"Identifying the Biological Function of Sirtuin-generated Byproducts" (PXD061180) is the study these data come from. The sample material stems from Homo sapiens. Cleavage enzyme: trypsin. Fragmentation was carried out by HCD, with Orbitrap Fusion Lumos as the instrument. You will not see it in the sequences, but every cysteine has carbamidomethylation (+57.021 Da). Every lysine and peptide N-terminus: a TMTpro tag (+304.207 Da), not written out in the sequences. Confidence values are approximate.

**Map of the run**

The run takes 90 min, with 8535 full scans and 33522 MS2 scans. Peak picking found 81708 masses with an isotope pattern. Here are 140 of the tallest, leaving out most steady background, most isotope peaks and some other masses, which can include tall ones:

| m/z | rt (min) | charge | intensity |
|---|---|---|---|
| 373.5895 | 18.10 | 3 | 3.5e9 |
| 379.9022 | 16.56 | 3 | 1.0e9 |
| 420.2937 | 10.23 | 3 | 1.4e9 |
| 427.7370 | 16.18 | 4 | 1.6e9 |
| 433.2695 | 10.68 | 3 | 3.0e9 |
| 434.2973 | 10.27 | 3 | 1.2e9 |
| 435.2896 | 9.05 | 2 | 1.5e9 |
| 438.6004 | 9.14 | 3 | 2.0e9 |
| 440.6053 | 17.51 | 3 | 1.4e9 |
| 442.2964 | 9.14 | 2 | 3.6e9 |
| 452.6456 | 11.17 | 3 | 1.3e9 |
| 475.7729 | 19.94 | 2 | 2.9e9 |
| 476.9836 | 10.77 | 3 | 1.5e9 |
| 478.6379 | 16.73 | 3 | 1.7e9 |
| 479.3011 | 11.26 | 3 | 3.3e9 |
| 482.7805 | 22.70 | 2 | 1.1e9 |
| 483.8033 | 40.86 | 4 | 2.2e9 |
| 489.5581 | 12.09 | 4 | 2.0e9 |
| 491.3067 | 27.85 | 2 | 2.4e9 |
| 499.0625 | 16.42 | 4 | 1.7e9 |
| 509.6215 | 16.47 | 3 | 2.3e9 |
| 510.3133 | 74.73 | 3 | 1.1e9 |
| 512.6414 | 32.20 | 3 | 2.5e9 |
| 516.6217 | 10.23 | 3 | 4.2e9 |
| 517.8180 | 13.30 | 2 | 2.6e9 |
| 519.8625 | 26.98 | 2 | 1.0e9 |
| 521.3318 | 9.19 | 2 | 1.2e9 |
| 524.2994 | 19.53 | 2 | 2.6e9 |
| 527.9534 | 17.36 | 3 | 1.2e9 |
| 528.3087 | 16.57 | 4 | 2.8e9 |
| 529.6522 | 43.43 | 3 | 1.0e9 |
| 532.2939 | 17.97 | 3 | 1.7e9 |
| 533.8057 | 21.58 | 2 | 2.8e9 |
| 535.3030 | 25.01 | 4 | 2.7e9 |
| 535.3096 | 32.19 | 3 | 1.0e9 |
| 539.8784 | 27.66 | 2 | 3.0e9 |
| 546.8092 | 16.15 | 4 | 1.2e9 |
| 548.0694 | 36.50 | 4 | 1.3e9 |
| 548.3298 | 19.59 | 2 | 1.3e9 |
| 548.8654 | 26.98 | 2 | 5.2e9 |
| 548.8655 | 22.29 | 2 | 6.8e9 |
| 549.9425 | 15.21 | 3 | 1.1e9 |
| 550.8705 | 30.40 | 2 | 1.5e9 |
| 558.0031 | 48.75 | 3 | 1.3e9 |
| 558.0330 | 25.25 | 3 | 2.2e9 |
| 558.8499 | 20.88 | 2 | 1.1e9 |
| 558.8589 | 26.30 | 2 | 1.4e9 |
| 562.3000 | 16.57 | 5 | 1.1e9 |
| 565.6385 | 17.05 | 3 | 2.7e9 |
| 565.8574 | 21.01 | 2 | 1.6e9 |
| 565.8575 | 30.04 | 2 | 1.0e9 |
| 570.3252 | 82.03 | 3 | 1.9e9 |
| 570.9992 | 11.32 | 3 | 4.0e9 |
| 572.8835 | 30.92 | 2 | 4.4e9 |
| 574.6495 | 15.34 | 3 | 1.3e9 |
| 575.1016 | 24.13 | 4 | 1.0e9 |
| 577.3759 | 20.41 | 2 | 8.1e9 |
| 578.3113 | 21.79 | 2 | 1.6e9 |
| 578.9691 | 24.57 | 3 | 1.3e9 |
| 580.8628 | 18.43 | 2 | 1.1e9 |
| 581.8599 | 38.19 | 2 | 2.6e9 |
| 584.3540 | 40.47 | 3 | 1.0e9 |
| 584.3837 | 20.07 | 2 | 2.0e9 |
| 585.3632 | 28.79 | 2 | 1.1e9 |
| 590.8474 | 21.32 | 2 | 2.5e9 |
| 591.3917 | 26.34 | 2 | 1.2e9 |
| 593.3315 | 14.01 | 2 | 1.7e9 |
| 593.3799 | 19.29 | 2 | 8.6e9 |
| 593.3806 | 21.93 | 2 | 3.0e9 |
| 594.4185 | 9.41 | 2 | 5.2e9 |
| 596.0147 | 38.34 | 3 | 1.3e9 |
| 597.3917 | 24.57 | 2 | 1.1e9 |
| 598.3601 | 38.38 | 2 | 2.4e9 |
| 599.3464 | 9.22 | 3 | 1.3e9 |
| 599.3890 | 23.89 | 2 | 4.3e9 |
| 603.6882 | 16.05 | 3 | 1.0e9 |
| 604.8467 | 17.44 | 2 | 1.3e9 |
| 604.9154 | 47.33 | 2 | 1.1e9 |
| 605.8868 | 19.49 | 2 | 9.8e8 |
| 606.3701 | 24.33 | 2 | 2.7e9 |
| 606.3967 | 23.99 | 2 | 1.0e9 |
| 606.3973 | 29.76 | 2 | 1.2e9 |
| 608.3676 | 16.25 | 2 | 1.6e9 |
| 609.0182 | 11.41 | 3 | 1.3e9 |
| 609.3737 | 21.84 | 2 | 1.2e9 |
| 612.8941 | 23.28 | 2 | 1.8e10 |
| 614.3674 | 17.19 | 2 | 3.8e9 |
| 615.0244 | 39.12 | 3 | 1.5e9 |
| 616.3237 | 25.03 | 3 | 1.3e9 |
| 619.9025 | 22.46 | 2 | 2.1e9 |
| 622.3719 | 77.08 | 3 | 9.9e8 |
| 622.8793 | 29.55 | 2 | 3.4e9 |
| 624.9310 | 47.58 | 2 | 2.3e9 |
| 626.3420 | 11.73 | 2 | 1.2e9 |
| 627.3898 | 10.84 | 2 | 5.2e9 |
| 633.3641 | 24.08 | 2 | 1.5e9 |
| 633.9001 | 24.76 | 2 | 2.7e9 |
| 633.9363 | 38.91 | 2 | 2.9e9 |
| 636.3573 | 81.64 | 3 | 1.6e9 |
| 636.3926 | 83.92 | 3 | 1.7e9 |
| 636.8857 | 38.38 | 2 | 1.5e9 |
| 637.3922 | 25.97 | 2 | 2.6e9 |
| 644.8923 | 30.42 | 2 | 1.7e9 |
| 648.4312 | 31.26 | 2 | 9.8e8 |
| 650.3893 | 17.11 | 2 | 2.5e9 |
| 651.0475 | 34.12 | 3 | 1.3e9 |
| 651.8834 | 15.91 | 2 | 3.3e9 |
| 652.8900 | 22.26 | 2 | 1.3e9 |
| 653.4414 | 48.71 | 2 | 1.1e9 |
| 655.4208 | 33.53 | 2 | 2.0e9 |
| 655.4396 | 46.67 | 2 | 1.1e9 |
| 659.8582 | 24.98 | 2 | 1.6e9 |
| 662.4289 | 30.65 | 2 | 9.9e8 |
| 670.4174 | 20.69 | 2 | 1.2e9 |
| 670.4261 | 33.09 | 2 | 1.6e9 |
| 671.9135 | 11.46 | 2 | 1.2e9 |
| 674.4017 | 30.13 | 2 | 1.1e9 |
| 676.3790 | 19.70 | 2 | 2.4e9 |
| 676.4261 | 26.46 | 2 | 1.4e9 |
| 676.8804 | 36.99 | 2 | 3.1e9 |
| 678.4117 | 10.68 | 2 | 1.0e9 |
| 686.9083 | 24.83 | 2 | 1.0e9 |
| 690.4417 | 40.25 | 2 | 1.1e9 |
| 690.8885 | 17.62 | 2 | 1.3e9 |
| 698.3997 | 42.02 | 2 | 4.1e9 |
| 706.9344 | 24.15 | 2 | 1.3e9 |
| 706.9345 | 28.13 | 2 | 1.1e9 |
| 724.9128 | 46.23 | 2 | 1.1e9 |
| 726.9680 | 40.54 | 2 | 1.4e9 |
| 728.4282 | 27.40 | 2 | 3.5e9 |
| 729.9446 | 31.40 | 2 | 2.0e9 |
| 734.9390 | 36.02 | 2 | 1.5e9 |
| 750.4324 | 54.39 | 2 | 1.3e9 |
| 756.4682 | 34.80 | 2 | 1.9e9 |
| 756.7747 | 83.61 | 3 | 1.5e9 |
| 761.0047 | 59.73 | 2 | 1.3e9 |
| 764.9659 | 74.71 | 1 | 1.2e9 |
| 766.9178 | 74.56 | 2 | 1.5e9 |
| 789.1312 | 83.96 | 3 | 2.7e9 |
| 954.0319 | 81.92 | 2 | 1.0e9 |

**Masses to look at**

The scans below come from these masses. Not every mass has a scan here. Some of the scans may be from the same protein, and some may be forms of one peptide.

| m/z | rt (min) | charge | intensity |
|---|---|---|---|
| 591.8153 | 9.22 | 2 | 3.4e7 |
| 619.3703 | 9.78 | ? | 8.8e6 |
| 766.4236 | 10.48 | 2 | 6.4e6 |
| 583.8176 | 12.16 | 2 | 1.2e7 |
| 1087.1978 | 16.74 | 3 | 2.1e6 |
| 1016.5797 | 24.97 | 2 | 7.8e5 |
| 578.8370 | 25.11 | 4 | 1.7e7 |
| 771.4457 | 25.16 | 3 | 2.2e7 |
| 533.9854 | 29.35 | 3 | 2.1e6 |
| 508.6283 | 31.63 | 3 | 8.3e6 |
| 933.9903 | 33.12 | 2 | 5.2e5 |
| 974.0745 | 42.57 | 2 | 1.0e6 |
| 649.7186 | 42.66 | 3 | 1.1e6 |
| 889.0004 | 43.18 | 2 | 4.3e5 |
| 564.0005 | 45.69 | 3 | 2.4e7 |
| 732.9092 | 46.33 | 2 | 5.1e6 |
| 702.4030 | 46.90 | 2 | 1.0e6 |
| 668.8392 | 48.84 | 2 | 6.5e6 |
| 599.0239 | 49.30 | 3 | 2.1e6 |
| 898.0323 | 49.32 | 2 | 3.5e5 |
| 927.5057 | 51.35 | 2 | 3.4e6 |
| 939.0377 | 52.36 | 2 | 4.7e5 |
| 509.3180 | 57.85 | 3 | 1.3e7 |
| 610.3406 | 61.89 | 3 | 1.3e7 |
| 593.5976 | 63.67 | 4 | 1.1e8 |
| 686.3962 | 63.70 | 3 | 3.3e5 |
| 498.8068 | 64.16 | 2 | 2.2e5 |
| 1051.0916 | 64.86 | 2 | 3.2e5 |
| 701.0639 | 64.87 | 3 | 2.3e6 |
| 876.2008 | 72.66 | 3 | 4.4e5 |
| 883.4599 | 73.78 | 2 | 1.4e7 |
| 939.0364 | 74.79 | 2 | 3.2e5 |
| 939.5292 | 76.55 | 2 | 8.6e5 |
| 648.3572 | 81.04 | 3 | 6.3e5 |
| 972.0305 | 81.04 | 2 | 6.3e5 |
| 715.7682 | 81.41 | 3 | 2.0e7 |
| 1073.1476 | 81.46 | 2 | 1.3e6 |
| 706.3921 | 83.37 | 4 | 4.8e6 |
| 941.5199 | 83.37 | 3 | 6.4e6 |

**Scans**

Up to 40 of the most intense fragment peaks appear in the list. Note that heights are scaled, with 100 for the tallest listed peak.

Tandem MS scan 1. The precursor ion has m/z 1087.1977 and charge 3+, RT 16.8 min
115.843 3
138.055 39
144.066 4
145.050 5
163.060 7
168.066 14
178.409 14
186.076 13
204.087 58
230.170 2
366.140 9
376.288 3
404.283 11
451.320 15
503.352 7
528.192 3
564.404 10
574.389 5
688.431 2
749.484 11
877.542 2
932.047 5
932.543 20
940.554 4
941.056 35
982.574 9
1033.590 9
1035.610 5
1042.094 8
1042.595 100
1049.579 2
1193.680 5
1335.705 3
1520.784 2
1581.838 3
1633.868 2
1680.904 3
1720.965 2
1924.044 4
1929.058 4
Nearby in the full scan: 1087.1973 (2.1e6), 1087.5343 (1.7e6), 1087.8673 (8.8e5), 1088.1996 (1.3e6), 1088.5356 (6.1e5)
Peak labels:
| m/z | ion |
|---|---|
| 451.320 | y1 |
| 564.404 | y2 |
| 749.484 | y4 |
| 877.542 | y5 |
| 1035.610 | y7 |
| 1193.680 | y9 |
| 404.283 | b1 |
| 503.352 | b2 |
| 574.389 | b3 |
| 688.431 | b4 |
| 376.288 | a1 |
| 138.055 | oxonium HexNAc fragment |
| 144.066 | oxonium HexNAc fragment |
| 168.066 | oxonium HexNAc-2H2O |
| 186.076 | oxonium HexNAc-H2O |
| 204.087 | oxonium HexNAc |
| 366.140 | oxonium HexHexNAc |
| 528.192 | oxonium Hex2HexNAc |
| 941.056 | Y0++ |
| 1042.595 | Y1++ |
Suggested sequence: VVAN(+1378.48)GTGTQGQLK (confidence 90%)
Protein: Beta-glucuronidase (GUSB, P08236)

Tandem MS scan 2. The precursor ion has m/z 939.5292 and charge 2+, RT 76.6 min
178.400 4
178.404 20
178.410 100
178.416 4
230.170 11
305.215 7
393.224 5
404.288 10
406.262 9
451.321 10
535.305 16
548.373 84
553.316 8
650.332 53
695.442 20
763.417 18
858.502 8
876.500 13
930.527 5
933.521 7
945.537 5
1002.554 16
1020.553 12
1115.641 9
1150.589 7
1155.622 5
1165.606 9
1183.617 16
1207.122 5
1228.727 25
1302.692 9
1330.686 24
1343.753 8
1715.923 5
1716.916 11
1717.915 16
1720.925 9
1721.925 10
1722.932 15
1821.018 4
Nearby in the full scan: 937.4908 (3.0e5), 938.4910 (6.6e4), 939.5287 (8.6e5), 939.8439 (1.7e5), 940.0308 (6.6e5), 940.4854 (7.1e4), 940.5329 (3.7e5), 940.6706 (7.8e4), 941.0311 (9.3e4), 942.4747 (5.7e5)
Peak labels:
| m/z | ion |
|---|---|
| 451.321 | y1 |
| 548.373 | y2 |
| 695.442 | y3 |
| 858.502 | y4 |
| 945.537 | y5 |
| 1002.554 | y6 |
| 1115.641 | y7 |
| 1228.727 | y8 |
| 1343.753 | y9 |
| 406.262 | b1 |
| 535.305 | b2 |
| 650.332 | b3 |
| 763.417 | b4 |
| 876.500 | b5 |
| 933.521 | b6 |
| 1020.553 | b7 |
| 1183.617 | b8 |
| 1330.686 | b9 |
| 1165.606 | b8-H2O |
| 1155.622 | a8 |
| 1302.692 | a9 |
| 930.527 | precursor-H2O++ |
| 305.215 | cleaved tag |
Suggested sequence: TEN(+0.98)LLGSYFPK (confidence 99%)
Protein: Proteasome activator complex subunit 1 (PSME1, Q06323)

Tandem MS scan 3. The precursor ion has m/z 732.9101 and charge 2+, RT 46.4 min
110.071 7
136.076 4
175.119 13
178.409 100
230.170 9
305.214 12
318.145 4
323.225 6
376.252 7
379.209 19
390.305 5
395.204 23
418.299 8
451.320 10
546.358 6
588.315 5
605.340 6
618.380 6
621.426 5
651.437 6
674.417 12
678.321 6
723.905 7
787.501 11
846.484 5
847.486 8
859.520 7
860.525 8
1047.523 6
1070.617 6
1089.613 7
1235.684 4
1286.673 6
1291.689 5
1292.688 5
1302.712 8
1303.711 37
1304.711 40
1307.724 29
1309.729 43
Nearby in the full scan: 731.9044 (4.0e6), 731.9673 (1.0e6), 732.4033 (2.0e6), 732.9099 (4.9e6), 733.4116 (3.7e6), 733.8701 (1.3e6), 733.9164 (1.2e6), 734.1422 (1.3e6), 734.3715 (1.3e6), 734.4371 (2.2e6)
Peak labels:
| m/z | ion |
|---|---|
| 175.119 | y1 |
| 379.209 | y3 |
| 678.321 | y6 |
| 1047.523 | y9 |
| 418.299 | b1 |
| 546.358 | b2 |
| 674.417 | b3 |
| 787.501 | b4 |
| 390.305 | a1 |
| 723.905 | precursor-H2O++ |
| 305.214 | cleaved tag |
Suggested sequence: LQQLP(+15.99)ADFGR (confidence 35%); or another sequence or form (confidence 65%)
Protein: Leucine-rich repeat-containing protein 59 (LRRC59, Q96AG4), if the peptide is right

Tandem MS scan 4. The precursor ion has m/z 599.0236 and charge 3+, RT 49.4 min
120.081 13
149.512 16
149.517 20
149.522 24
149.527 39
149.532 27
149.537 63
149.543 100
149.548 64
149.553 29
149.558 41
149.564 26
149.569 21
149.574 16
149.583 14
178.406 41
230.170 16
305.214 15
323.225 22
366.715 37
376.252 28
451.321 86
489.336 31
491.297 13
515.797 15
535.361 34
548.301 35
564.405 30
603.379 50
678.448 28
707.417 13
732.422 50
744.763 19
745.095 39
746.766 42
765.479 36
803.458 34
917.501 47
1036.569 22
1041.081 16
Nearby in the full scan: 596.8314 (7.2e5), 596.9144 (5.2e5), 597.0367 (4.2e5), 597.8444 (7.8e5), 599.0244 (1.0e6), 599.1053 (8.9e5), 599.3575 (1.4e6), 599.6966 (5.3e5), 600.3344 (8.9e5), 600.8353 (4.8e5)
Peak labels:
| m/z | ion |
|---|---|
| 451.321 | y1 |
| 564.405 | y2 |
| 678.448 | y3 |
| 765.479 | y4 |
| 376.252 | b1 |
| 489.336 | b2 |
| 603.379 | b3 |
| 732.422 | b4 |
| 803.458 | b5 |
| 917.501 | b6 |
| 305.214 | cleaved tag |
Suggested sequence: ALNEANLSNLK (confidence 99%)
Protein: Proteasome activator complex subunit 1 (PSME1, Q06323)

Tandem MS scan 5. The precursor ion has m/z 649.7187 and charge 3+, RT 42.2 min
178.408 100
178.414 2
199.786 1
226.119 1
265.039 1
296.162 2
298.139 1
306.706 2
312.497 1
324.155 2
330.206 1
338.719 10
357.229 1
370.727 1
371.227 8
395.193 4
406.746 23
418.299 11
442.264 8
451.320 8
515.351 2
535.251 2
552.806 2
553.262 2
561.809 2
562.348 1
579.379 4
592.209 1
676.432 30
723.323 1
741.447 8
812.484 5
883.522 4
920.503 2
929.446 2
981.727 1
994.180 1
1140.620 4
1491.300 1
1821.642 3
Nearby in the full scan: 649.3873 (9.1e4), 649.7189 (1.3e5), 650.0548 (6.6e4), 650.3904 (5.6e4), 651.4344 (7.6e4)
Peak labels:
| m/z | ion |
|---|---|
| 451.320 | y1 |
| 579.379 | y2 |
| 676.432 | y3 |
| 338.719 | y3++ |
| 418.299 | b1 |
| 515.351 | b2 |
| 741.447 | b4 |
| 812.484 | b5 |
| 883.522 | b6 |
| 562.348 | y2-NH3 |
| 330.206 | y3-NH3++ |
| 1140.620 | b9-H2O |
| 298.139 | int PEA |
| 324.155 | int PPE |
| 395.193 | int PPEA |
| 553.262 | int PPEAAS |
Suggested sequence: LPPEAASTSLPQK (confidence 99%)
Protein: Activating transcription factor 7-interacting protein 1 (ATF7IP, Q6VMQ6)

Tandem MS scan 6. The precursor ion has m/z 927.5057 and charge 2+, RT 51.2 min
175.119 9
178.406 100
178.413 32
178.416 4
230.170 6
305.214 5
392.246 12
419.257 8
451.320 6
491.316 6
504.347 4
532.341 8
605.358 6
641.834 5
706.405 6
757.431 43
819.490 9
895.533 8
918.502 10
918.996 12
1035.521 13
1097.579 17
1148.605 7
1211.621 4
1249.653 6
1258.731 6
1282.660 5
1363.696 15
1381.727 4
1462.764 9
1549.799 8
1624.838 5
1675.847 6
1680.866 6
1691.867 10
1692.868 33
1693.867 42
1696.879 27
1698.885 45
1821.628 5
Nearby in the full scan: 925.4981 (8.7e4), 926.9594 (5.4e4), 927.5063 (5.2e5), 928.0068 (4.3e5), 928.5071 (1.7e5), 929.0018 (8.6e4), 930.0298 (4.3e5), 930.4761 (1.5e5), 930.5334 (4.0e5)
Peak labels:
| m/z | ion |
|---|---|
| 175.119 | y1 |
| 757.431 | y7 |
| 1035.521 | y9 |
| 1148.605 | y10 |
| 1249.653 | y11 |
| 1363.696 | y12 |
| 1462.764 | y13 |
| 392.246 | b1 |
| 491.316 | b2 |
| 605.358 | b3 |
| 706.405 | b4 |
| 819.490 | b5 |
| 1097.579 | b7 |
| 1211.621 | b8 |
| 1282.660 | b9 |
| 1381.727 | b10 |
| 918.502 | precursor-H2O++ |
| 918.996 | precursor-NH3++ |
| 305.214 | cleaved tag |
Suggested sequence: SVNTIYDNAVQGLR (confidence 99%)
Protein: Leucine-rich repeat-containing protein 59 (LRRC59, Q96AG4)

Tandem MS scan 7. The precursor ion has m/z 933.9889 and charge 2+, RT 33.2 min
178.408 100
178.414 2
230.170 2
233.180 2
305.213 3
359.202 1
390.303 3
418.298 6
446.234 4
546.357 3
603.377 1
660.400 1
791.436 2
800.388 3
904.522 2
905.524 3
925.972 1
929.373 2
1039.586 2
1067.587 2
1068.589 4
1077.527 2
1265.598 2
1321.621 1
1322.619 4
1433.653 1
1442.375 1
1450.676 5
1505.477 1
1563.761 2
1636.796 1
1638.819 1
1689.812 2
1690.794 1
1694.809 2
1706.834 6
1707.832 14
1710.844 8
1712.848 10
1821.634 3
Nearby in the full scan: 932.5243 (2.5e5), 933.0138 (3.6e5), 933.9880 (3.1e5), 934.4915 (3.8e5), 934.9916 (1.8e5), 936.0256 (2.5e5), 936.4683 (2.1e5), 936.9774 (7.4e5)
Peak labels:
| m/z | ion |
|---|---|
| 359.202 | y3 |
| 446.234 | y4 |
| 800.388 | y7 |
| 1321.621 | y12 |
| 418.298 | b1 |
| 546.357 | b2 |
| 603.377 | b3 |
| 660.400 | b4 |
| 791.436 | b5 |
| 904.522 | b6 |
| 1067.587 | b7 |
| 390.303 | a1 |
| 1039.586 | a7 |
| 305.213 | cleaved tag |
| 905.524 | b6 isotope |
Suggested sequence: LQGGMLYPQESPSR (confidence 90%)
Protein: Beta-glucuronidase (GUSB, P08236)

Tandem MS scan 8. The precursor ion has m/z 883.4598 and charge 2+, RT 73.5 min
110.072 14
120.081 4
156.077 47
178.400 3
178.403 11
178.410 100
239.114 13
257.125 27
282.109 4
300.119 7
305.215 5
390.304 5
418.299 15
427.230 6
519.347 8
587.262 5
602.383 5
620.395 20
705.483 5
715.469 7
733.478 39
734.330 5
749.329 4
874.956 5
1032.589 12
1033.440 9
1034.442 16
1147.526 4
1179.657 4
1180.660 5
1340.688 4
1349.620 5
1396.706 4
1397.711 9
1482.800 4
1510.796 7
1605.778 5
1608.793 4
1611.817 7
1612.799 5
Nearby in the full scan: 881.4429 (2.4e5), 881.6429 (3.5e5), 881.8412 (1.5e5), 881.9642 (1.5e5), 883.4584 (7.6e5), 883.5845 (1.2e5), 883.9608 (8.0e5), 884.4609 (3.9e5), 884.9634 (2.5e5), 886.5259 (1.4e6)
Peak labels:
| m/z | ion |
|---|---|
| 156.077 | y1 |
| 257.125 | y2 |
| 427.230 | y4 |
| 587.262 | y5 |
| 734.330 | y6 |
| 1033.440 | y9 |
| 418.299 | b1 |
| 519.347 | b2 |
| 620.395 | b3 |
| 733.478 | b4 |
| 1032.589 | b7 |
| 1179.657 | b8 |
| 1396.706 | b10 |
| 239.114 | y2-H2O |
| 602.383 | b3-H2O |
| 715.469 | b4-H2O |
| 390.304 | a1 |
| 705.483 | a4 |
| 282.109 | int PSD-H2O |
| 300.119 | int PSD |
| 110.072 | imm. H |
| 120.081 | imm. F |
| 305.215 | cleaved tag |
| 1180.660 | b8 isotope |
Suggested sequence: LTTLPSDFCGLTH (confidence 99%)
Protein: Leucine-rich repeat-containing protein 59 (LRRC59, Q96AG4)

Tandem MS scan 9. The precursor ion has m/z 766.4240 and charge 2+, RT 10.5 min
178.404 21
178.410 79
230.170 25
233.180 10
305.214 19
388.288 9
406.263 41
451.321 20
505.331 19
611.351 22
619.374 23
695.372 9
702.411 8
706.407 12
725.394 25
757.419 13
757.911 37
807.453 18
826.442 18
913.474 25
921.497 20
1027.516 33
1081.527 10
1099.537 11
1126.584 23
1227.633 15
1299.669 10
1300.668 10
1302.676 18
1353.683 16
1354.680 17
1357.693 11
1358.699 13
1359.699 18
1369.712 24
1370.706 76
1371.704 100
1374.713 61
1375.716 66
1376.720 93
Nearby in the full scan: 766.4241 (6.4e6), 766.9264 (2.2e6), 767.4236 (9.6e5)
Peak labels:
| m/z | ion |
|---|---|
| 451.321 | y1 |
| 611.351 | y2 |
| 725.394 | y3 |
| 826.442 | y4 |
| 913.474 | y5 |
| 1027.516 | y6 |
| 1126.584 | y7 |
| 406.263 | b1 |
| 505.331 | b2 |
| 619.374 | b3 |
| 706.407 | b4 |
| 807.453 | b5 |
| 921.497 | b6 |
| 1081.527 | b7 |
| 757.419 | precursor-H2O++ |
| 757.911 | precursor-NH3++ |
| 305.214 | cleaved tag |
Suggested sequence: TVNSTNCK (confidence 99%)
Protein: Nuclear pore complex protein Nup153 (NUP153, P49790)

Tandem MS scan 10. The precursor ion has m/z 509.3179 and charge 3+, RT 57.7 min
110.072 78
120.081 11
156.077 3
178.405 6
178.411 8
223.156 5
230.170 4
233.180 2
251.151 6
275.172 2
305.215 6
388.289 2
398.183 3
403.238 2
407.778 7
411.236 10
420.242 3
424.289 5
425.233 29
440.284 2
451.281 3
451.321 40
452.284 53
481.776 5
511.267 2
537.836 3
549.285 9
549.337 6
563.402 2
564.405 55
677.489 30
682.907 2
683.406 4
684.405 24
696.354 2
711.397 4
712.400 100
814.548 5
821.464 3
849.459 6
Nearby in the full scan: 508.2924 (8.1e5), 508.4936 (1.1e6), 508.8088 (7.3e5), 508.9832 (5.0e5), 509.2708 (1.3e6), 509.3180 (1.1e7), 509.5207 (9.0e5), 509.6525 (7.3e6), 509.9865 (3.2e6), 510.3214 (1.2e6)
Peak labels:
| m/z | ion |
|---|---|
| 451.321 | y1 |
| 564.405 | y2 |
| 677.489 | y3 |
| 814.548 | y4 |
| 407.778 | y4++ |
| 537.836 | y6++ |
| 452.284 | b1 |
| 549.337 | b2 |
| 712.400 | b3 |
| 849.459 | b4 |
| 425.233 | b4++ |
| 481.776 | b5++ |
| 424.289 | a1 |
| 684.405 | a3 |
| 821.464 | a4 |
| 223.156 | int HL-CO |
| 251.151 | int HL |
| 398.183 | int PYH |
| 511.267 | int PYHL |
| 110.072 | imm. H |
| 120.081 | imm. F |
| 305.215 | cleaved tag |
Suggested sequence: FPYHLIK (confidence 99%)
Protein: Gametocyte-specific factor 1 (GTSF1, Q8WW33)

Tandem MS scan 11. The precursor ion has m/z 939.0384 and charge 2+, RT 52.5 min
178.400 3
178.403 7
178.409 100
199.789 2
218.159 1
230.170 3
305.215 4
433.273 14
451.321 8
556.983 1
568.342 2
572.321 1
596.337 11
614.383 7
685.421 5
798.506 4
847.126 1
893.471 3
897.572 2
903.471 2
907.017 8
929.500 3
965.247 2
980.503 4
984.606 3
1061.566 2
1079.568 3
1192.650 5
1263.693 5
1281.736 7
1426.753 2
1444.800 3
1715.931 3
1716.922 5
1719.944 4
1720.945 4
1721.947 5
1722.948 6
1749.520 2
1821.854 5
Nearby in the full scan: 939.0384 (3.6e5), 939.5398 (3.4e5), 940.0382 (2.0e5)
Peak labels:
| m/z | ion |
|---|---|
| 451.321 | y1 |
| 614.383 | y2 |
| 685.421 | y3 |
| 798.506 | y4 |
| 897.572 | y5 |
| 984.606 | y6 |
| 1281.736 | y9 |
| 1444.800 | y10 |
| 433.273 | b1 |
| 596.337 | b2 |
| 893.471 | b5 |
| 980.503 | b6 |
| 1079.568 | b7 |
| 1192.650 | b8 |
| 1263.693 | b9 |
| 1426.753 | b10 |
| 1061.566 | b7-H2O |
| 568.342 | a2 |
| 305.215 | cleaved tag |
Suggested sequence: QYPAESVLAYK (confidence 99%)
Protein: NAD(P)H dehydrogenase [quinone] 1 (NQO1, P15559)

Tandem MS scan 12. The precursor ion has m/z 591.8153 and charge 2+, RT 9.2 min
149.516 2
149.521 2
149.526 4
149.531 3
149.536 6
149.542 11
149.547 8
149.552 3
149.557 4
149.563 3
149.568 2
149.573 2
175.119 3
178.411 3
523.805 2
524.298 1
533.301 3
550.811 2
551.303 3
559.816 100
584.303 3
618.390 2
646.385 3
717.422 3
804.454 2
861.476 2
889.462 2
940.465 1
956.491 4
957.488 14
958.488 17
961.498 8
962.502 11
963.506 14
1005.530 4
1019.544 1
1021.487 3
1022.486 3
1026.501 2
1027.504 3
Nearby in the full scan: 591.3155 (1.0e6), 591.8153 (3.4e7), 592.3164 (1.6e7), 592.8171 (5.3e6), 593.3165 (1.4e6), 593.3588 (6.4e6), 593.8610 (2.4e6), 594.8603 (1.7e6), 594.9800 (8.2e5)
Peak labels:
| m/z | ion |
|---|---|
| 175.119 | y1 |
| 533.301 | b2 |
| 646.385 | b3 |
| 717.422 | b4 |
| 804.454 | b5 |
| 861.476 | b6 |
| 618.390 | a3 |
| 559.816 | precursor-CH4SO++ |
Suggested sequence: NNLASGM(+15.99)R (confidence 90%)
Protein: Gametocyte-specific factor 1 (GTSF1, Q8WW33)

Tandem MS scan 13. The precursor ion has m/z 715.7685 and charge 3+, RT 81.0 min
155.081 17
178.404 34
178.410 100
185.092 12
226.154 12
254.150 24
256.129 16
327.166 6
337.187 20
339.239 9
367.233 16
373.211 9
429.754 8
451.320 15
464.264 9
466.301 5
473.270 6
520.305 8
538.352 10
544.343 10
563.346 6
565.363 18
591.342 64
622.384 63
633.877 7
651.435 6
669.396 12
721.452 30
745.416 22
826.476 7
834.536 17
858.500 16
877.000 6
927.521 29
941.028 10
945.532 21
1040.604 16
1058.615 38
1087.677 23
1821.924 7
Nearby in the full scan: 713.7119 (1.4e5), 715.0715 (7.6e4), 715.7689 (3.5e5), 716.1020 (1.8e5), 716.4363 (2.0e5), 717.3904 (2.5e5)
Peak labels:
| m/z | ion |
|---|---|
| 451.320 | y1 |
| 565.363 | y2 |
| 622.384 | y3 |
| 721.452 | y4 |
| 834.536 | y5 |
| 1087.677 | y8 |
| 544.343 | y8++ |
| 520.305 | b2 |
| 591.342 | b3 |
| 745.416 | b5 |
| 858.500 | b6 |
| 945.532 | b7 |
| 1058.615 | b8 |
| 927.521 | b7-H2O |
| 1040.604 | b8-H2O |
| 563.346 | a3 |
| 155.081 | int PG |
| 254.150 | int PGV |
| 367.233 | int LPGV |
| 466.301 | int PGVLV |
Suggested sequence: SQAPGISLPGVLVGNK (confidence 99%)
Protein: Intraflagellar transport protein 27 homolog (IFT27, Q9BW83)

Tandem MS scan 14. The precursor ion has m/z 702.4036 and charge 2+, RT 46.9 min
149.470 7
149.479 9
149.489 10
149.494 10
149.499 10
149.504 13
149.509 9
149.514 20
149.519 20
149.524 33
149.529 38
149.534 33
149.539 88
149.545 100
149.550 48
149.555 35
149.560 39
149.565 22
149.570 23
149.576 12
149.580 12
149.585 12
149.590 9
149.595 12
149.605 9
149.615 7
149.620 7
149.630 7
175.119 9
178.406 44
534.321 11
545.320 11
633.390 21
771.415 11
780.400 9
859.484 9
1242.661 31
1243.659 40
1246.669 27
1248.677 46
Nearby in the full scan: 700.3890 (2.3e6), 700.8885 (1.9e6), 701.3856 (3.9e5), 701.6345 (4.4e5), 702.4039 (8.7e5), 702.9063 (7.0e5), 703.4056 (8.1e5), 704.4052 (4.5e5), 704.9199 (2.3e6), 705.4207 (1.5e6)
Peak labels:
| m/z | ion |
|---|---|
| 175.119 | y1 |
| 545.320 | y4 |
| 771.415 | y6 |
| 534.321 | b3 |
| 633.390 | b4 |
| 859.484 | b6 |
Suggested sequence: SAAVPELWAR (confidence 90%)
Protein: DENN domain-containing protein 4B (DENND4B, O75064)

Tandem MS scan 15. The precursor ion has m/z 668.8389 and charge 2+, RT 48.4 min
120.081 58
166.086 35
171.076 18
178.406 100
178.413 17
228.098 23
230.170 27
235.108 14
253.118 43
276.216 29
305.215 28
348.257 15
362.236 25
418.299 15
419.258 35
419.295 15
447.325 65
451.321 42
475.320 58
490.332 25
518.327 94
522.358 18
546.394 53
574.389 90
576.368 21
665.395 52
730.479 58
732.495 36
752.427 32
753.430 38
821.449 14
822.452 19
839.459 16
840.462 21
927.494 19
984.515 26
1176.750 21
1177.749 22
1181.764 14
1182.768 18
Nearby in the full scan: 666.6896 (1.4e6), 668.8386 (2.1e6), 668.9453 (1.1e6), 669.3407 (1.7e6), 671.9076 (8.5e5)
Peak labels:
| m/z | ion |
|---|---|
| 166.086 | y1 |
| 253.118 | y2 |
| 419.258 | b1 |
| 518.327 | b2 |
| 665.395 | b3 |
| 752.427 | b4 |
| 839.459 | b5 |
| 235.108 | y2-H2O |
| 821.449 | b5-H2O |
| 490.332 | a2 |
| 120.081 | imm. F |
| 305.215 | cleaved tag |
Suggested sequence: NVFSSSGTSF (confidence 99%)
Protein: Nuclear pore complex protein Nup153 (NUP153, P49790)

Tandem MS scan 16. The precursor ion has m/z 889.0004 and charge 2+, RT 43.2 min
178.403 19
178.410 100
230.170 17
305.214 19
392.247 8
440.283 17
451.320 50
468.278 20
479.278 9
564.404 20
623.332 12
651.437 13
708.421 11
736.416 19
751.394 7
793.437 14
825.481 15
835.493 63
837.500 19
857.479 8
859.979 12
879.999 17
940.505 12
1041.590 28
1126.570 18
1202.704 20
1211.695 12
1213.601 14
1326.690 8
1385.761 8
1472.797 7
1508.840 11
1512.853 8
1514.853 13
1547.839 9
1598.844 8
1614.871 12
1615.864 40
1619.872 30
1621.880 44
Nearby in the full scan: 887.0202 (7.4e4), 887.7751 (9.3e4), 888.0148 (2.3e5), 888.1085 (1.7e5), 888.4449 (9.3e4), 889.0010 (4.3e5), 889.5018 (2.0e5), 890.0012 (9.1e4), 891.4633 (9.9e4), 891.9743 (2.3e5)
Peak labels:
| m/z | ion |
|---|---|
| 451.320 | y1 |
| 564.404 | y2 |
| 651.437 | y3 |
| 837.500 | y5 |
| 1041.590 | y7 |
| 1211.695 | y9 |
| 1385.761 | y11 |
| 392.247 | b1 |
| 479.278 | b2 |
| 623.332 | b4 |
| 736.416 | b5 |
| 793.437 | b6 |
| 940.505 | b7 |
| 1126.570 | b9 |
| 1213.601 | b10 |
| 1326.690 | b11 |
| 708.421 | a5 |
| 879.999 | precursor-H2O++ |
| 305.214 | cleaved tag |
Suggested sequence: SSSGIGFGESLK (confidence 99%)
Protein: Nuclear pore complex protein Nup153 (NUP153, P49790)

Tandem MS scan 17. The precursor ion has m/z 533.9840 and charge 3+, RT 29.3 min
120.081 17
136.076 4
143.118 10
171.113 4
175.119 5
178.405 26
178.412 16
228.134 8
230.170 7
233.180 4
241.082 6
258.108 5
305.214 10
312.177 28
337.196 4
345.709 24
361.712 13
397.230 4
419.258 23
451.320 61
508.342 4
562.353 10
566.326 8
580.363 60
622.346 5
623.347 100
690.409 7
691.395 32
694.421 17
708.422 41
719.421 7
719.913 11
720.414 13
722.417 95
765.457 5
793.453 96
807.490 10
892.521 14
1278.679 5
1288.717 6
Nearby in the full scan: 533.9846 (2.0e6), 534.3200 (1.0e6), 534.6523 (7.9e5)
Peak labels:
| m/z | ion |
|---|---|
| 451.320 | y1 |
| 580.363 | y2 |
| 708.422 | y3 |
| 807.490 | y4 |
| 419.258 | b1 |
| 566.326 | b2 |
| 623.347 | b3 |
| 722.417 | b4 |
| 793.453 | b5 |
| 892.521 | b6 |
| 562.353 | y2-H2O |
| 690.409 | y3-H2O |
| 691.395 | y3-NH3 |
| 345.709 | y3-H2O++ |
| 694.421 | a4 |
| 765.457 | a5 |
| 143.118 | int VA-CO |
| 171.113 | int VA |
| 228.134 | int VQ |
| 258.108 | int QE |
| 120.081 | imm. F |
| 305.214 | cleaved tag |
Suggested sequence: NFGVAVQEK (confidence 99%)
Protein: Proteasome activator complex subunit 1 (PSME1, Q06323)

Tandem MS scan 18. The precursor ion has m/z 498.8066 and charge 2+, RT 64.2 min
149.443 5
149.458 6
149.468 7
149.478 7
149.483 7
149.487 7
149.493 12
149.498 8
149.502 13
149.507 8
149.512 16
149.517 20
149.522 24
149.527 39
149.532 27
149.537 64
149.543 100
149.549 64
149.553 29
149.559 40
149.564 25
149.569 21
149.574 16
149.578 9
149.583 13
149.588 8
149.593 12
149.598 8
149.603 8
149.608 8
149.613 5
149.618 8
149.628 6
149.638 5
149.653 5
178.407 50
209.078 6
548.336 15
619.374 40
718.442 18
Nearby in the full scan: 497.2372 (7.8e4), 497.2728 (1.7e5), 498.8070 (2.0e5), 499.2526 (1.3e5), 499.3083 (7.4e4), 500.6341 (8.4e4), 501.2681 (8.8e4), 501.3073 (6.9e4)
Peak labels:
| m/z | ion |
|---|---|
| 548.336 | b3 |
| 619.374 | b4 |
| 718.442 | b5 |
Suggested sequence: ATAAVIF (confidence 30%); or another sequence or form (confidence 70%)
Protein: Acyl-protein thioesterase 1 (LYPLA1, O75608), if the peptide is right

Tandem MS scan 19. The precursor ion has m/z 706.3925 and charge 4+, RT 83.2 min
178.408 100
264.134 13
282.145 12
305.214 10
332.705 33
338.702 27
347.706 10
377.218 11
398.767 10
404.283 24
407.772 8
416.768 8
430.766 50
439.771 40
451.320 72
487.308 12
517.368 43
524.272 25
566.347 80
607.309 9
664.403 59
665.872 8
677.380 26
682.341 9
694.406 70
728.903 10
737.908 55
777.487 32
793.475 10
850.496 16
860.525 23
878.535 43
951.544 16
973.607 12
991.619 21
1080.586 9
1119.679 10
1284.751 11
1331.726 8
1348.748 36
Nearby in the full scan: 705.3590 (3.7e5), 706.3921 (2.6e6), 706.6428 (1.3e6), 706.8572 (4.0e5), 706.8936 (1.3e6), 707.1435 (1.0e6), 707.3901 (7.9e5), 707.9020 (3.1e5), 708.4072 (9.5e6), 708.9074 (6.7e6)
Peak labels:
| m/z | ion |
|---|---|
| 451.320 | y1 |
| 566.347 | y2 |
| 694.406 | y3 |
| 347.706 | y3++ |
| 793.475 | y4 |
| 850.496 | y5 |
| 951.544 | y6 |
| 1080.586 | y7 |
| 737.908 | y11++ |
| 404.283 | b1 |
| 517.368 | b2 |
| 664.403 | b3 |
| 777.487 | b4 |
| 878.535 | b5 |
| 991.619 | b6 |
| 1119.679 | b7 |
| 1348.748 | b9 |
| 677.380 | y3-NH3 |
| 338.702 | y3-H2O++ |
| 728.903 | y11-H2O++ |
| 860.525 | b5-H2O |
| 973.607 | b6-H2O |
| 1284.751 | b9-CH4SO |
| 1331.726 | b9-NH3 |
| 264.134 | int PPS-H2O |
| 282.145 | int PPS |
| 524.272 | int PPSLE |
| 305.214 | cleaved tag |
Suggested sequence: VLM(+15.99)LTLQNDPPSLETGVQDK (confidence 99%)
Protein: Serine/threonine-protein kinase OSR1 (OXSR1, O95747)

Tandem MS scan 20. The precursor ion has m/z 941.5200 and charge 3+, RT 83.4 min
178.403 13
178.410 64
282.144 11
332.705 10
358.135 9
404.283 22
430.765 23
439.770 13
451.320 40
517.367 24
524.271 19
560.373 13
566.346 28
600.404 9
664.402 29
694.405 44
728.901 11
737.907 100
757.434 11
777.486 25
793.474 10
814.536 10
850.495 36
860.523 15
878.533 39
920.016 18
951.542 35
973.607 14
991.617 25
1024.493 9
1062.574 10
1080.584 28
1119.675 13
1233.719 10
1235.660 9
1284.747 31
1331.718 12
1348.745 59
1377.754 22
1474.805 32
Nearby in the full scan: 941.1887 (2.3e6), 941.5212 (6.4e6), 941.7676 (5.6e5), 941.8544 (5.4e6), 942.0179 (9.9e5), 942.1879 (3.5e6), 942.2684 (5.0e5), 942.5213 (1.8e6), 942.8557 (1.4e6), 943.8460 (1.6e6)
The same neutral mass as scan 19, at another charge and at about the same time. Recurring here: scan 19's y1, y2, y3, y4, y5, y6, y7 and y11++.
Peak labels:
| m/z | ion |
|---|---|
| 451.320 | y1 |
| 566.346 | y2 |
| 694.405 | y3 |
| 793.474 | y4 |
| 850.495 | y5 |
| 951.542 | y6 |
| 1080.584 | y7 |
| 1377.754 | y10 |
| 1474.805 | y11 |
| 737.907 | y11++ |
| 404.283 | b1 |
| 517.367 | b2 |
| 664.402 | b3 |
| 777.486 | b4 |
| 878.533 | b5 |
| 991.617 | b6 |
| 1119.675 | b7 |
| 1233.719 | b8 |
| 1348.745 | b9 |
| 1062.574 | y7-H2O |
| 728.901 | y11-H2O++ |
| 600.404 | b3-CH4SO |
| 814.536 | b5-CH4SO |
| 860.523 | b5-H2O |
| 973.607 | b6-H2O |
| 1284.747 | b9-CH4SO |
| 1331.718 | b9-NH3 |
| 282.144 | int PPS |
| 358.135 | int QND |
| 524.271 | int PPSLE |
Suggested sequence: VLM(+15.99)LTLQNDPPSLETGVQDK (confidence 99%)
Protein: Serine/threonine-protein kinase OSR1 (OXSR1, O95747)

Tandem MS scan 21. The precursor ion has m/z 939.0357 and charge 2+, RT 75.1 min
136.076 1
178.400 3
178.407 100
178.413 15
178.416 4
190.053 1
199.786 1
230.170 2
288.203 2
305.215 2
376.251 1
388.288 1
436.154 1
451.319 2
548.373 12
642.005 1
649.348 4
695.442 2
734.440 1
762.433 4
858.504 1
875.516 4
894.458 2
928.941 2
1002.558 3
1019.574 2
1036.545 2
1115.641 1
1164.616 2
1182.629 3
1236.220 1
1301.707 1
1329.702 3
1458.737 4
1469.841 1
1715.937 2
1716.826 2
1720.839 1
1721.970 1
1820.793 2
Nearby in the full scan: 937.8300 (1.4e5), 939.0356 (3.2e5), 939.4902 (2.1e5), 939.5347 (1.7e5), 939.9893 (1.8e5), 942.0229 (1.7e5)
Relative to scan 2, the neutral mass is about 0.99 Da lighter. Shared peaks include that scan's y1, y2, y3, y4, y6 and y7. Shifted by that mass: that scan's b3 to 649.348, b4 to 762.433, b5 to 875.516, b7 to 1019.574, b8 to 1182.629.
Peak labels:
| m/z | ion |
|---|---|
| 451.319 | y1 |
| 548.373 | y2 |
| 695.442 | y3 |
| 858.504 | y4 |
| 1002.558 | y6 |
| 1115.641 | y7 |
| 649.348 | b3 |
| 762.433 | b4 |
| 875.516 | b5 |
| 1019.574 | b7 |
| 1182.629 | b8 |
| 1329.702 | b9 |
| 1164.616 | b8-H2O |
| 734.440 | a4 |
| 1301.707 | a9 |
| 136.076 | imm. Y |
| 305.215 | cleaved tag |
Suggested sequence: TENLLGSYFPK (confidence 99%)
Protein: Proteasome activator complex subunit 1 (PSME1, Q06323)

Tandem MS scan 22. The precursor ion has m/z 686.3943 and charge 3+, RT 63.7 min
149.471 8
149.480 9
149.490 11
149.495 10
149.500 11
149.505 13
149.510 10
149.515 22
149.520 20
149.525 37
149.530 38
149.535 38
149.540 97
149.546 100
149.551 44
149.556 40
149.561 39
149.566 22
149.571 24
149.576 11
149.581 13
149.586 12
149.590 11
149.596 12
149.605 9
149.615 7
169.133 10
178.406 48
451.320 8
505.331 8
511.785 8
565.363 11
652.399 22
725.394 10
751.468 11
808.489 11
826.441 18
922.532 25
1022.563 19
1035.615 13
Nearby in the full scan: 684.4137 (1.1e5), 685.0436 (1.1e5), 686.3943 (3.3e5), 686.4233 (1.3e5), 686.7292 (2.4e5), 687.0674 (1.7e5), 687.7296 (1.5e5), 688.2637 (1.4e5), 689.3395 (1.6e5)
Peak labels:
| m/z | ion |
|---|---|
| 451.320 | y1 |
| 565.363 | y2 |
| 725.394 | y3 |
| 826.441 | y4 |
| 1022.563 | y6 |
| 511.785 | y6++ |
| 505.331 | b2 |
| 652.399 | b3 |
| 751.468 | b4 |
| 808.489 | b5 |
| 922.532 | b6 |
| 1035.615 | b7 |
Suggested sequence: TVFVGNLPVTCNK (confidence 99%)
Protein: RNA-binding protein 34 (RBM34, P42696)

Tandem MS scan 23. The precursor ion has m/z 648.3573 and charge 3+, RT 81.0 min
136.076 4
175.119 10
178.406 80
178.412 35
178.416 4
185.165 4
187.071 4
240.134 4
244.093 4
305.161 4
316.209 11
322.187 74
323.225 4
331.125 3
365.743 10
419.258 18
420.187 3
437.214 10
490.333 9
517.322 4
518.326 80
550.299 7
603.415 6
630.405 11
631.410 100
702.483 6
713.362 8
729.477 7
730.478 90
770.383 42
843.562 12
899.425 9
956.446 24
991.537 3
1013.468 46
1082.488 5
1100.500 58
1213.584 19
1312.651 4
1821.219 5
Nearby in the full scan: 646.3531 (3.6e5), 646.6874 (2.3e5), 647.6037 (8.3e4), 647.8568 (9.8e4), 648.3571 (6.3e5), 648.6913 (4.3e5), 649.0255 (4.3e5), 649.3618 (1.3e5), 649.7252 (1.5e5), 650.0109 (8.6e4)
Peak labels:
| m/z | ion |
|---|---|
| 175.119 | y1 |
| 322.187 | y2 |
| 437.214 | y3 |
| 550.299 | y4 |
| 713.362 | y5 |
| 770.383 | y6 |
| 899.425 | y7 |
| 956.446 | y8 |
| 1013.468 | y9 |
| 1100.500 | y10 |
| 1213.584 | y11 |
| 1312.651 | y12 |
| 419.258 | b1 |
| 518.326 | b2 |
| 631.410 | b3 |
| 730.478 | b4 |
| 843.562 | b5 |
| 305.161 | y2-NH3 |
| 420.187 | y3-NH3 |
| 1082.488 | y10-H2O |
| 490.333 | a2 |
| 603.415 | a3 |
| 702.483 | a4 |
| 187.071 | int GE |
| 244.093 | int GGE |
| 331.125 | int SGGE |
| 136.076 | imm. Y |
Suggested sequence: NVLVLSGGEGYIDFR (confidence 99%)
Protein: C-Jun-amino-terminal kinase-interacting protein 3 (MAPK8IP3, Q9UPT6)

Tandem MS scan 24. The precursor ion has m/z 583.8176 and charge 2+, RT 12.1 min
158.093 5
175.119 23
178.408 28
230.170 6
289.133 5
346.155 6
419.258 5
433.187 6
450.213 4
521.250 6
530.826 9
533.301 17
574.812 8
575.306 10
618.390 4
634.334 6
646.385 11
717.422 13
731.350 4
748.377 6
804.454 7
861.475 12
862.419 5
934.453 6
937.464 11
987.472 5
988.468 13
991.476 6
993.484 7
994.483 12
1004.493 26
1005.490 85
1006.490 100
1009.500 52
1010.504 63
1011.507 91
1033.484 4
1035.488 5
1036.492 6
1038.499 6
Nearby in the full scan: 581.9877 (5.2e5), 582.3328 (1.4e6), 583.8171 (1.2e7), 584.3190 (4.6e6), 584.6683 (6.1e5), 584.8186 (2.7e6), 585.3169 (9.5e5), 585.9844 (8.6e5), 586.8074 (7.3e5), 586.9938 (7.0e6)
Relative to scan 12, this peptide measures about 16.00 Da lighter. The peaks in common include that scan's b2, b3, b4, b5, b6 and y1.
Peak labels:
| m/z | ion |
|---|---|
| 175.119 | y1 |
| 450.213 | y4 |
| 521.250 | y5 |
| 634.334 | y6 |
| 748.377 | y7 |
| 419.258 | b1 |
| 533.301 | b2 |
| 646.385 | b3 |
| 717.422 | b4 |
| 804.454 | b5 |
| 861.475 | b6 |
| 158.093 | y1-NH3 |
| 289.133 | y2-NH3 |
| 346.155 | y3-NH3 |
| 433.187 | y4-NH3 |
| 731.350 | y7-NH3 |
| 618.390 | a3 |
| 574.812 | precursor-H2O++ |
| 575.306 | precursor-NH3++ |
Suggested sequence: NNLASGMR (confidence 99%)
Protein: Gametocyte-specific factor 1 (GTSF1, Q8WW33)

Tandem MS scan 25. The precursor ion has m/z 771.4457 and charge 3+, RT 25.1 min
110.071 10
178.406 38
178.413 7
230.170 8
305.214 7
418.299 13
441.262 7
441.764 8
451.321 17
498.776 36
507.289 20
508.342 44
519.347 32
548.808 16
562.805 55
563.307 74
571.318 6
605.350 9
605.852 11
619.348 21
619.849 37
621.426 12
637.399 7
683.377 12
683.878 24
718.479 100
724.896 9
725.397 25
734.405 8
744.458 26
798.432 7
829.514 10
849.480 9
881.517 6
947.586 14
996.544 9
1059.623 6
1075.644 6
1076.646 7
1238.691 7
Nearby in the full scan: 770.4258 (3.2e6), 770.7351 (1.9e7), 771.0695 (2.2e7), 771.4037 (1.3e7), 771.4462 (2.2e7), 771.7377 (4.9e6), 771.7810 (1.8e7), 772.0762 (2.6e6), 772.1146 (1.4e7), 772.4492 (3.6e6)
Peak labels:
| m/z | ion |
|---|---|
| 451.321 | y1 |
| 508.342 | y2 |
| 621.426 | y3 |
| 718.479 | y4 |
| 947.586 | y6 |
| 1075.644 | y7 |
| 418.299 | b1 |
| 519.347 | b2 |
| 744.458 | b4 |
| 881.517 | b5 |
| 441.262 | b5++ |
| 996.544 | b6 |
| 498.776 | b6++ |
| 562.805 | b7++ |
| 619.348 | b8++ |
| 683.377 | b9++ |
| 829.514 | y5-NH3 |
| 724.896 | b10-H2O++ |
| 110.071 | imm. H |
| 305.214 | cleaved tag |
| 563.307 | b7++ isotope |
| 1076.646 | y7 isotope |
Suggested sequence: LTPQHDQIQTQPLGK (confidence 99%)
Protein: mRNA-decapping enzyme 1A (DCP1A, Q9NPI6)

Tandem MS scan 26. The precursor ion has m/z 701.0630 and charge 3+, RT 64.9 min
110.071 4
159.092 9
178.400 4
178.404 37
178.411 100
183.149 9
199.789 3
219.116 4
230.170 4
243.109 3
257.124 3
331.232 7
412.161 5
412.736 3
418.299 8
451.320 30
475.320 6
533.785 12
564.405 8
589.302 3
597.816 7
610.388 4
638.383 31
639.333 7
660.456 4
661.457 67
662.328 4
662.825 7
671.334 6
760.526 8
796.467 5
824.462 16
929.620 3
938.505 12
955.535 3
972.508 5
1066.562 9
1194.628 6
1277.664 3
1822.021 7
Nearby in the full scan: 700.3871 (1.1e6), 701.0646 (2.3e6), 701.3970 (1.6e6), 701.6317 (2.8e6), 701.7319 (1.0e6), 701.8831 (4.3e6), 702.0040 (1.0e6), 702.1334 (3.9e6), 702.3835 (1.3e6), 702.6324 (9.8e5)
Peak labels:
| m/z | ion |
|---|---|
| 451.320 | y1 |
| 564.405 | y2 |
| 661.457 | y3 |
| 331.232 | y3++ |
| 760.526 | y4 |
| 418.299 | b1 |
| 475.320 | b2 |
| 638.383 | b3 |
| 824.462 | b4 |
| 938.505 | b5 |
| 1066.562 | b6 |
| 1194.628 | b7 |
| 1277.664 | b8-CH4SO |
| 610.388 | a3 |
| 796.467 | a4 |
| 243.109 | int NQ |
| 257.124 | int QQ |
| 159.092 | imm. W |
Suggested sequence: LGYWNQQM(+15.99)VPIK (confidence 99%)
Protein: Transcription elongation factor SPT5 (SUPT5H, O00267)

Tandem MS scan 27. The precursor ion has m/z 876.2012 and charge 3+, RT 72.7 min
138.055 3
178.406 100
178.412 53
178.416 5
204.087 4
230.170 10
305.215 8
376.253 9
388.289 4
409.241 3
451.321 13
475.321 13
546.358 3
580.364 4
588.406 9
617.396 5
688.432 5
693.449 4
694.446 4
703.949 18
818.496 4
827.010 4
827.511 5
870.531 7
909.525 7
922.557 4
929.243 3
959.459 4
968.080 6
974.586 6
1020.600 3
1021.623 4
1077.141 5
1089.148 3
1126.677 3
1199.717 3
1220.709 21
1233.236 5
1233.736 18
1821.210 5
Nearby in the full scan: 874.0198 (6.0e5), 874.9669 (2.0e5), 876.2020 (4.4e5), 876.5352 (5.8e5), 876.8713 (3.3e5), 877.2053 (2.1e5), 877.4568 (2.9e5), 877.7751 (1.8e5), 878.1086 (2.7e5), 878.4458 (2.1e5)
Peak labels:
| m/z | ion |
|---|---|
| 451.321 | y1 |
| 580.364 | y2 |
| 693.449 | y3 |
| 909.525 | y5 |
| 1220.709 | y8 |
| 827.010 | y9++ |
| 376.253 | b1 |
| 475.321 | b2 |
| 588.406 | b3 |
| 818.496 | b5 |
| 974.586 | b7 |
| 703.949 | b8++ |
| 870.531 | precursor-NH3+++ |
| 305.215 | cleaved tag |
| 827.511 | y9++ isotope |
Suggested sequence: AVITEGVKPTLSELEK (confidence 99%)
Protein: Transcription elongation factor SPT5 (SUPT5H, O00267)

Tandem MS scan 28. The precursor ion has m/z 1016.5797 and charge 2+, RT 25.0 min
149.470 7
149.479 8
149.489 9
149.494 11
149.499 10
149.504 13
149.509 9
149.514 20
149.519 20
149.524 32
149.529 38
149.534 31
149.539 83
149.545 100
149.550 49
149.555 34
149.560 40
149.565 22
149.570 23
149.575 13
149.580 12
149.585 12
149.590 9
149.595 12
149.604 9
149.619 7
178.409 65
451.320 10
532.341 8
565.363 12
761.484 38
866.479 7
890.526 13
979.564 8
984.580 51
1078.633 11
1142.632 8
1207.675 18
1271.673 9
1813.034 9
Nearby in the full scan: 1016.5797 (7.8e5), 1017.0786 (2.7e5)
Peak labels:
| m/z | ion |
|---|---|
| 451.320 | y1 |
| 565.363 | y2 |
| 761.484 | y4 |
| 890.526 | y5 |
| 532.341 | b2 |
| 1142.632 | b7 |
| 1271.673 | b8 |
| 866.479 | b5-CH4SO |
| 979.564 | b6-CH4SO |
| 1078.633 | b7-CH4SO |
| 1207.675 | b8-CH4SO |
| 984.580 | precursor-CH4SO++ |
Suggested sequence: LNM(+15.99)HNLVEPVNK (confidence 90%)
Protein: mRNA-decapping enzyme 1A (DCP1A, Q9NPI6)

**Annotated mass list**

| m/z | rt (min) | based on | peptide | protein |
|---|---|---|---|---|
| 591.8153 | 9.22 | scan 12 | NNLASGM(+15.99)R | GTSF1 |
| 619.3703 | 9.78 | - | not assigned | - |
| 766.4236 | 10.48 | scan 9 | TVNSTNCK | NUP153 |
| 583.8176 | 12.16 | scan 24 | NNLASGMR | GTSF1 |
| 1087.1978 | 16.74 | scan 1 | VVAN(+1378.48)GTGTQGQLK | GUSB |
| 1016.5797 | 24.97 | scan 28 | LNM(+15.99)HNLVEPVNK | DCP1A |
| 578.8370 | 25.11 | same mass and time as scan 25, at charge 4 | LTPQHDQIQTQPLGK | DCP1A |
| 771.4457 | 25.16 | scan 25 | LTPQHDQIQTQPLGK | DCP1A |
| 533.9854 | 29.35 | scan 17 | NFGVAVQEK | PSME1 |
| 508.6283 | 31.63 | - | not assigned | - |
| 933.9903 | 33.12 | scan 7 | LQGGMLYPQESPSR | GUSB |
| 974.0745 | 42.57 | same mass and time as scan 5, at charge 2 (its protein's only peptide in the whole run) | LPPEAASTSLPQK | ATF7IP (rests on one peptide) |
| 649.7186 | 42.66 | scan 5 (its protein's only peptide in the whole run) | LPPEAASTSLPQK | ATF7IP (rests on one peptide) |
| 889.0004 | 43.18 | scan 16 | SSSGIGFGESLK | NUP153 |
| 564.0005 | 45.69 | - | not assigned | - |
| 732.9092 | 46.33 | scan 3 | LQQLP(+15.99)ADFGR (only a guess) | LRRC59, if the peptide is right |
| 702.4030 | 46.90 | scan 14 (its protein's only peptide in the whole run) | SAAVPELWAR | DENND4B (rests on one peptide) |
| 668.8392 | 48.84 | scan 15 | NVFSSSGTSF | NUP153 |
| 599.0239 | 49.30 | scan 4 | ALNEANLSNLK | PSME1 |
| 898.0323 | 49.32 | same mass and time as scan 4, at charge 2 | ALNEANLSNLK | PSME1 |
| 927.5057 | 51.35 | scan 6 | SVNTIYDNAVQGLR | LRRC59 |
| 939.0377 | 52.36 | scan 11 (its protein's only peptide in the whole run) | QYPAESVLAYK | NQO1 (rests on one peptide) |
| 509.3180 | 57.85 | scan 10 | FPYHLIK | GTSF1 |
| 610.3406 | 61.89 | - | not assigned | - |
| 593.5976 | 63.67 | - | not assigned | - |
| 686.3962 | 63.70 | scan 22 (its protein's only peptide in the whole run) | TVFVGNLPVTCNK | RBM34 (rests on one peptide) |
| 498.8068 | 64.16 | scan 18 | ATAAVIF (only a guess) | LYPLA1, if the peptide is right |
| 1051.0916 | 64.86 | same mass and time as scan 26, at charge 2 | LGYWNQQM(+15.99)VPIK | SUPT5H |
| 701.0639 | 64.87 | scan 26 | LGYWNQQM(+15.99)VPIK | SUPT5H |
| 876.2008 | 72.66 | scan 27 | AVITEGVKPTLSELEK | SUPT5H |
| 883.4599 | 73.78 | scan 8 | LTTLPSDFCGLTH | LRRC59 |
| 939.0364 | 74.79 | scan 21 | TENLLGSYFPK | PSME1 |
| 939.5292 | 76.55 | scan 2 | TEN(+0.98)LLGSYFPK | PSME1 |
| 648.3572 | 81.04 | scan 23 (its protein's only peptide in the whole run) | NVLVLSGGEGYIDFR | MAPK8IP3 (rests on one peptide) |
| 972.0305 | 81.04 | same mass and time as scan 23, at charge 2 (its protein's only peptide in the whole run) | NVLVLSGGEGYIDFR | MAPK8IP3 (rests on one peptide) |
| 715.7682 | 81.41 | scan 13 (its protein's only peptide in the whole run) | SQAPGISLPGVLVGNK | IFT27 (rests on one peptide) |
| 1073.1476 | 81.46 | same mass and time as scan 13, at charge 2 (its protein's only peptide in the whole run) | SQAPGISLPGVLVGNK | IFT27 (rests on one peptide) |
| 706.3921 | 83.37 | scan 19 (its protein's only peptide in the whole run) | VLM(+15.99)LTLQNDPPSLETGVQDK | OXSR1 (rests on one peptide) |
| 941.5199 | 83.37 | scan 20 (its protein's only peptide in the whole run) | VLM(+15.99)LTLQNDPPSLETGVQDK | OXSR1 (rests on one peptide) |

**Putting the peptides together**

- Scans 1 and 7: 2 peptides of Beta-glucuronidase (GUSB, P08236). These scans cover residues 23-36 and 269-281 of its 651 residues.
- Scans 2, 4, 17 and 21: 3 peptides of Proteasome activator complex subunit 1 (PSME1, Q06323). These scans cover residues 25-35, 48-58 and 147-155 of its 249 residues.
- Scans 6 and 8: 2 peptides of Leucine-rich repeat-containing protein 59 (LRRC59, Q96AG4). These scans cover residues 51-63 and 279-292 of its 307 residues. Scan 3 may belong here too.
- Scans 9, 15 and 16: 3 peptides of Nuclear pore complex protein Nup153 (NUP153, P49790). These scans cover residues 579-586, 646-657 and 1453-1462 of its 1475 residues.
- Scans 10, 12 and 24: 2 peptides of Gametocyte-specific factor 1 (GTSF1, Q8WW33). These scans cover residues 30-36 and 142-149 of its 167 residues.
- Scans 25 and 28: 2 peptides of mRNA-decapping enzyme 1A (DCP1A, Q9NPI6). These scans cover residues 73-84 and 400-414 of its 582 residues.
- Scans 26 and 27: 2 peptides of Transcription elongation factor SPT5 (SUPT5H, O00267). These scans cover residues 247-258 and 380-395 of its 1087 residues.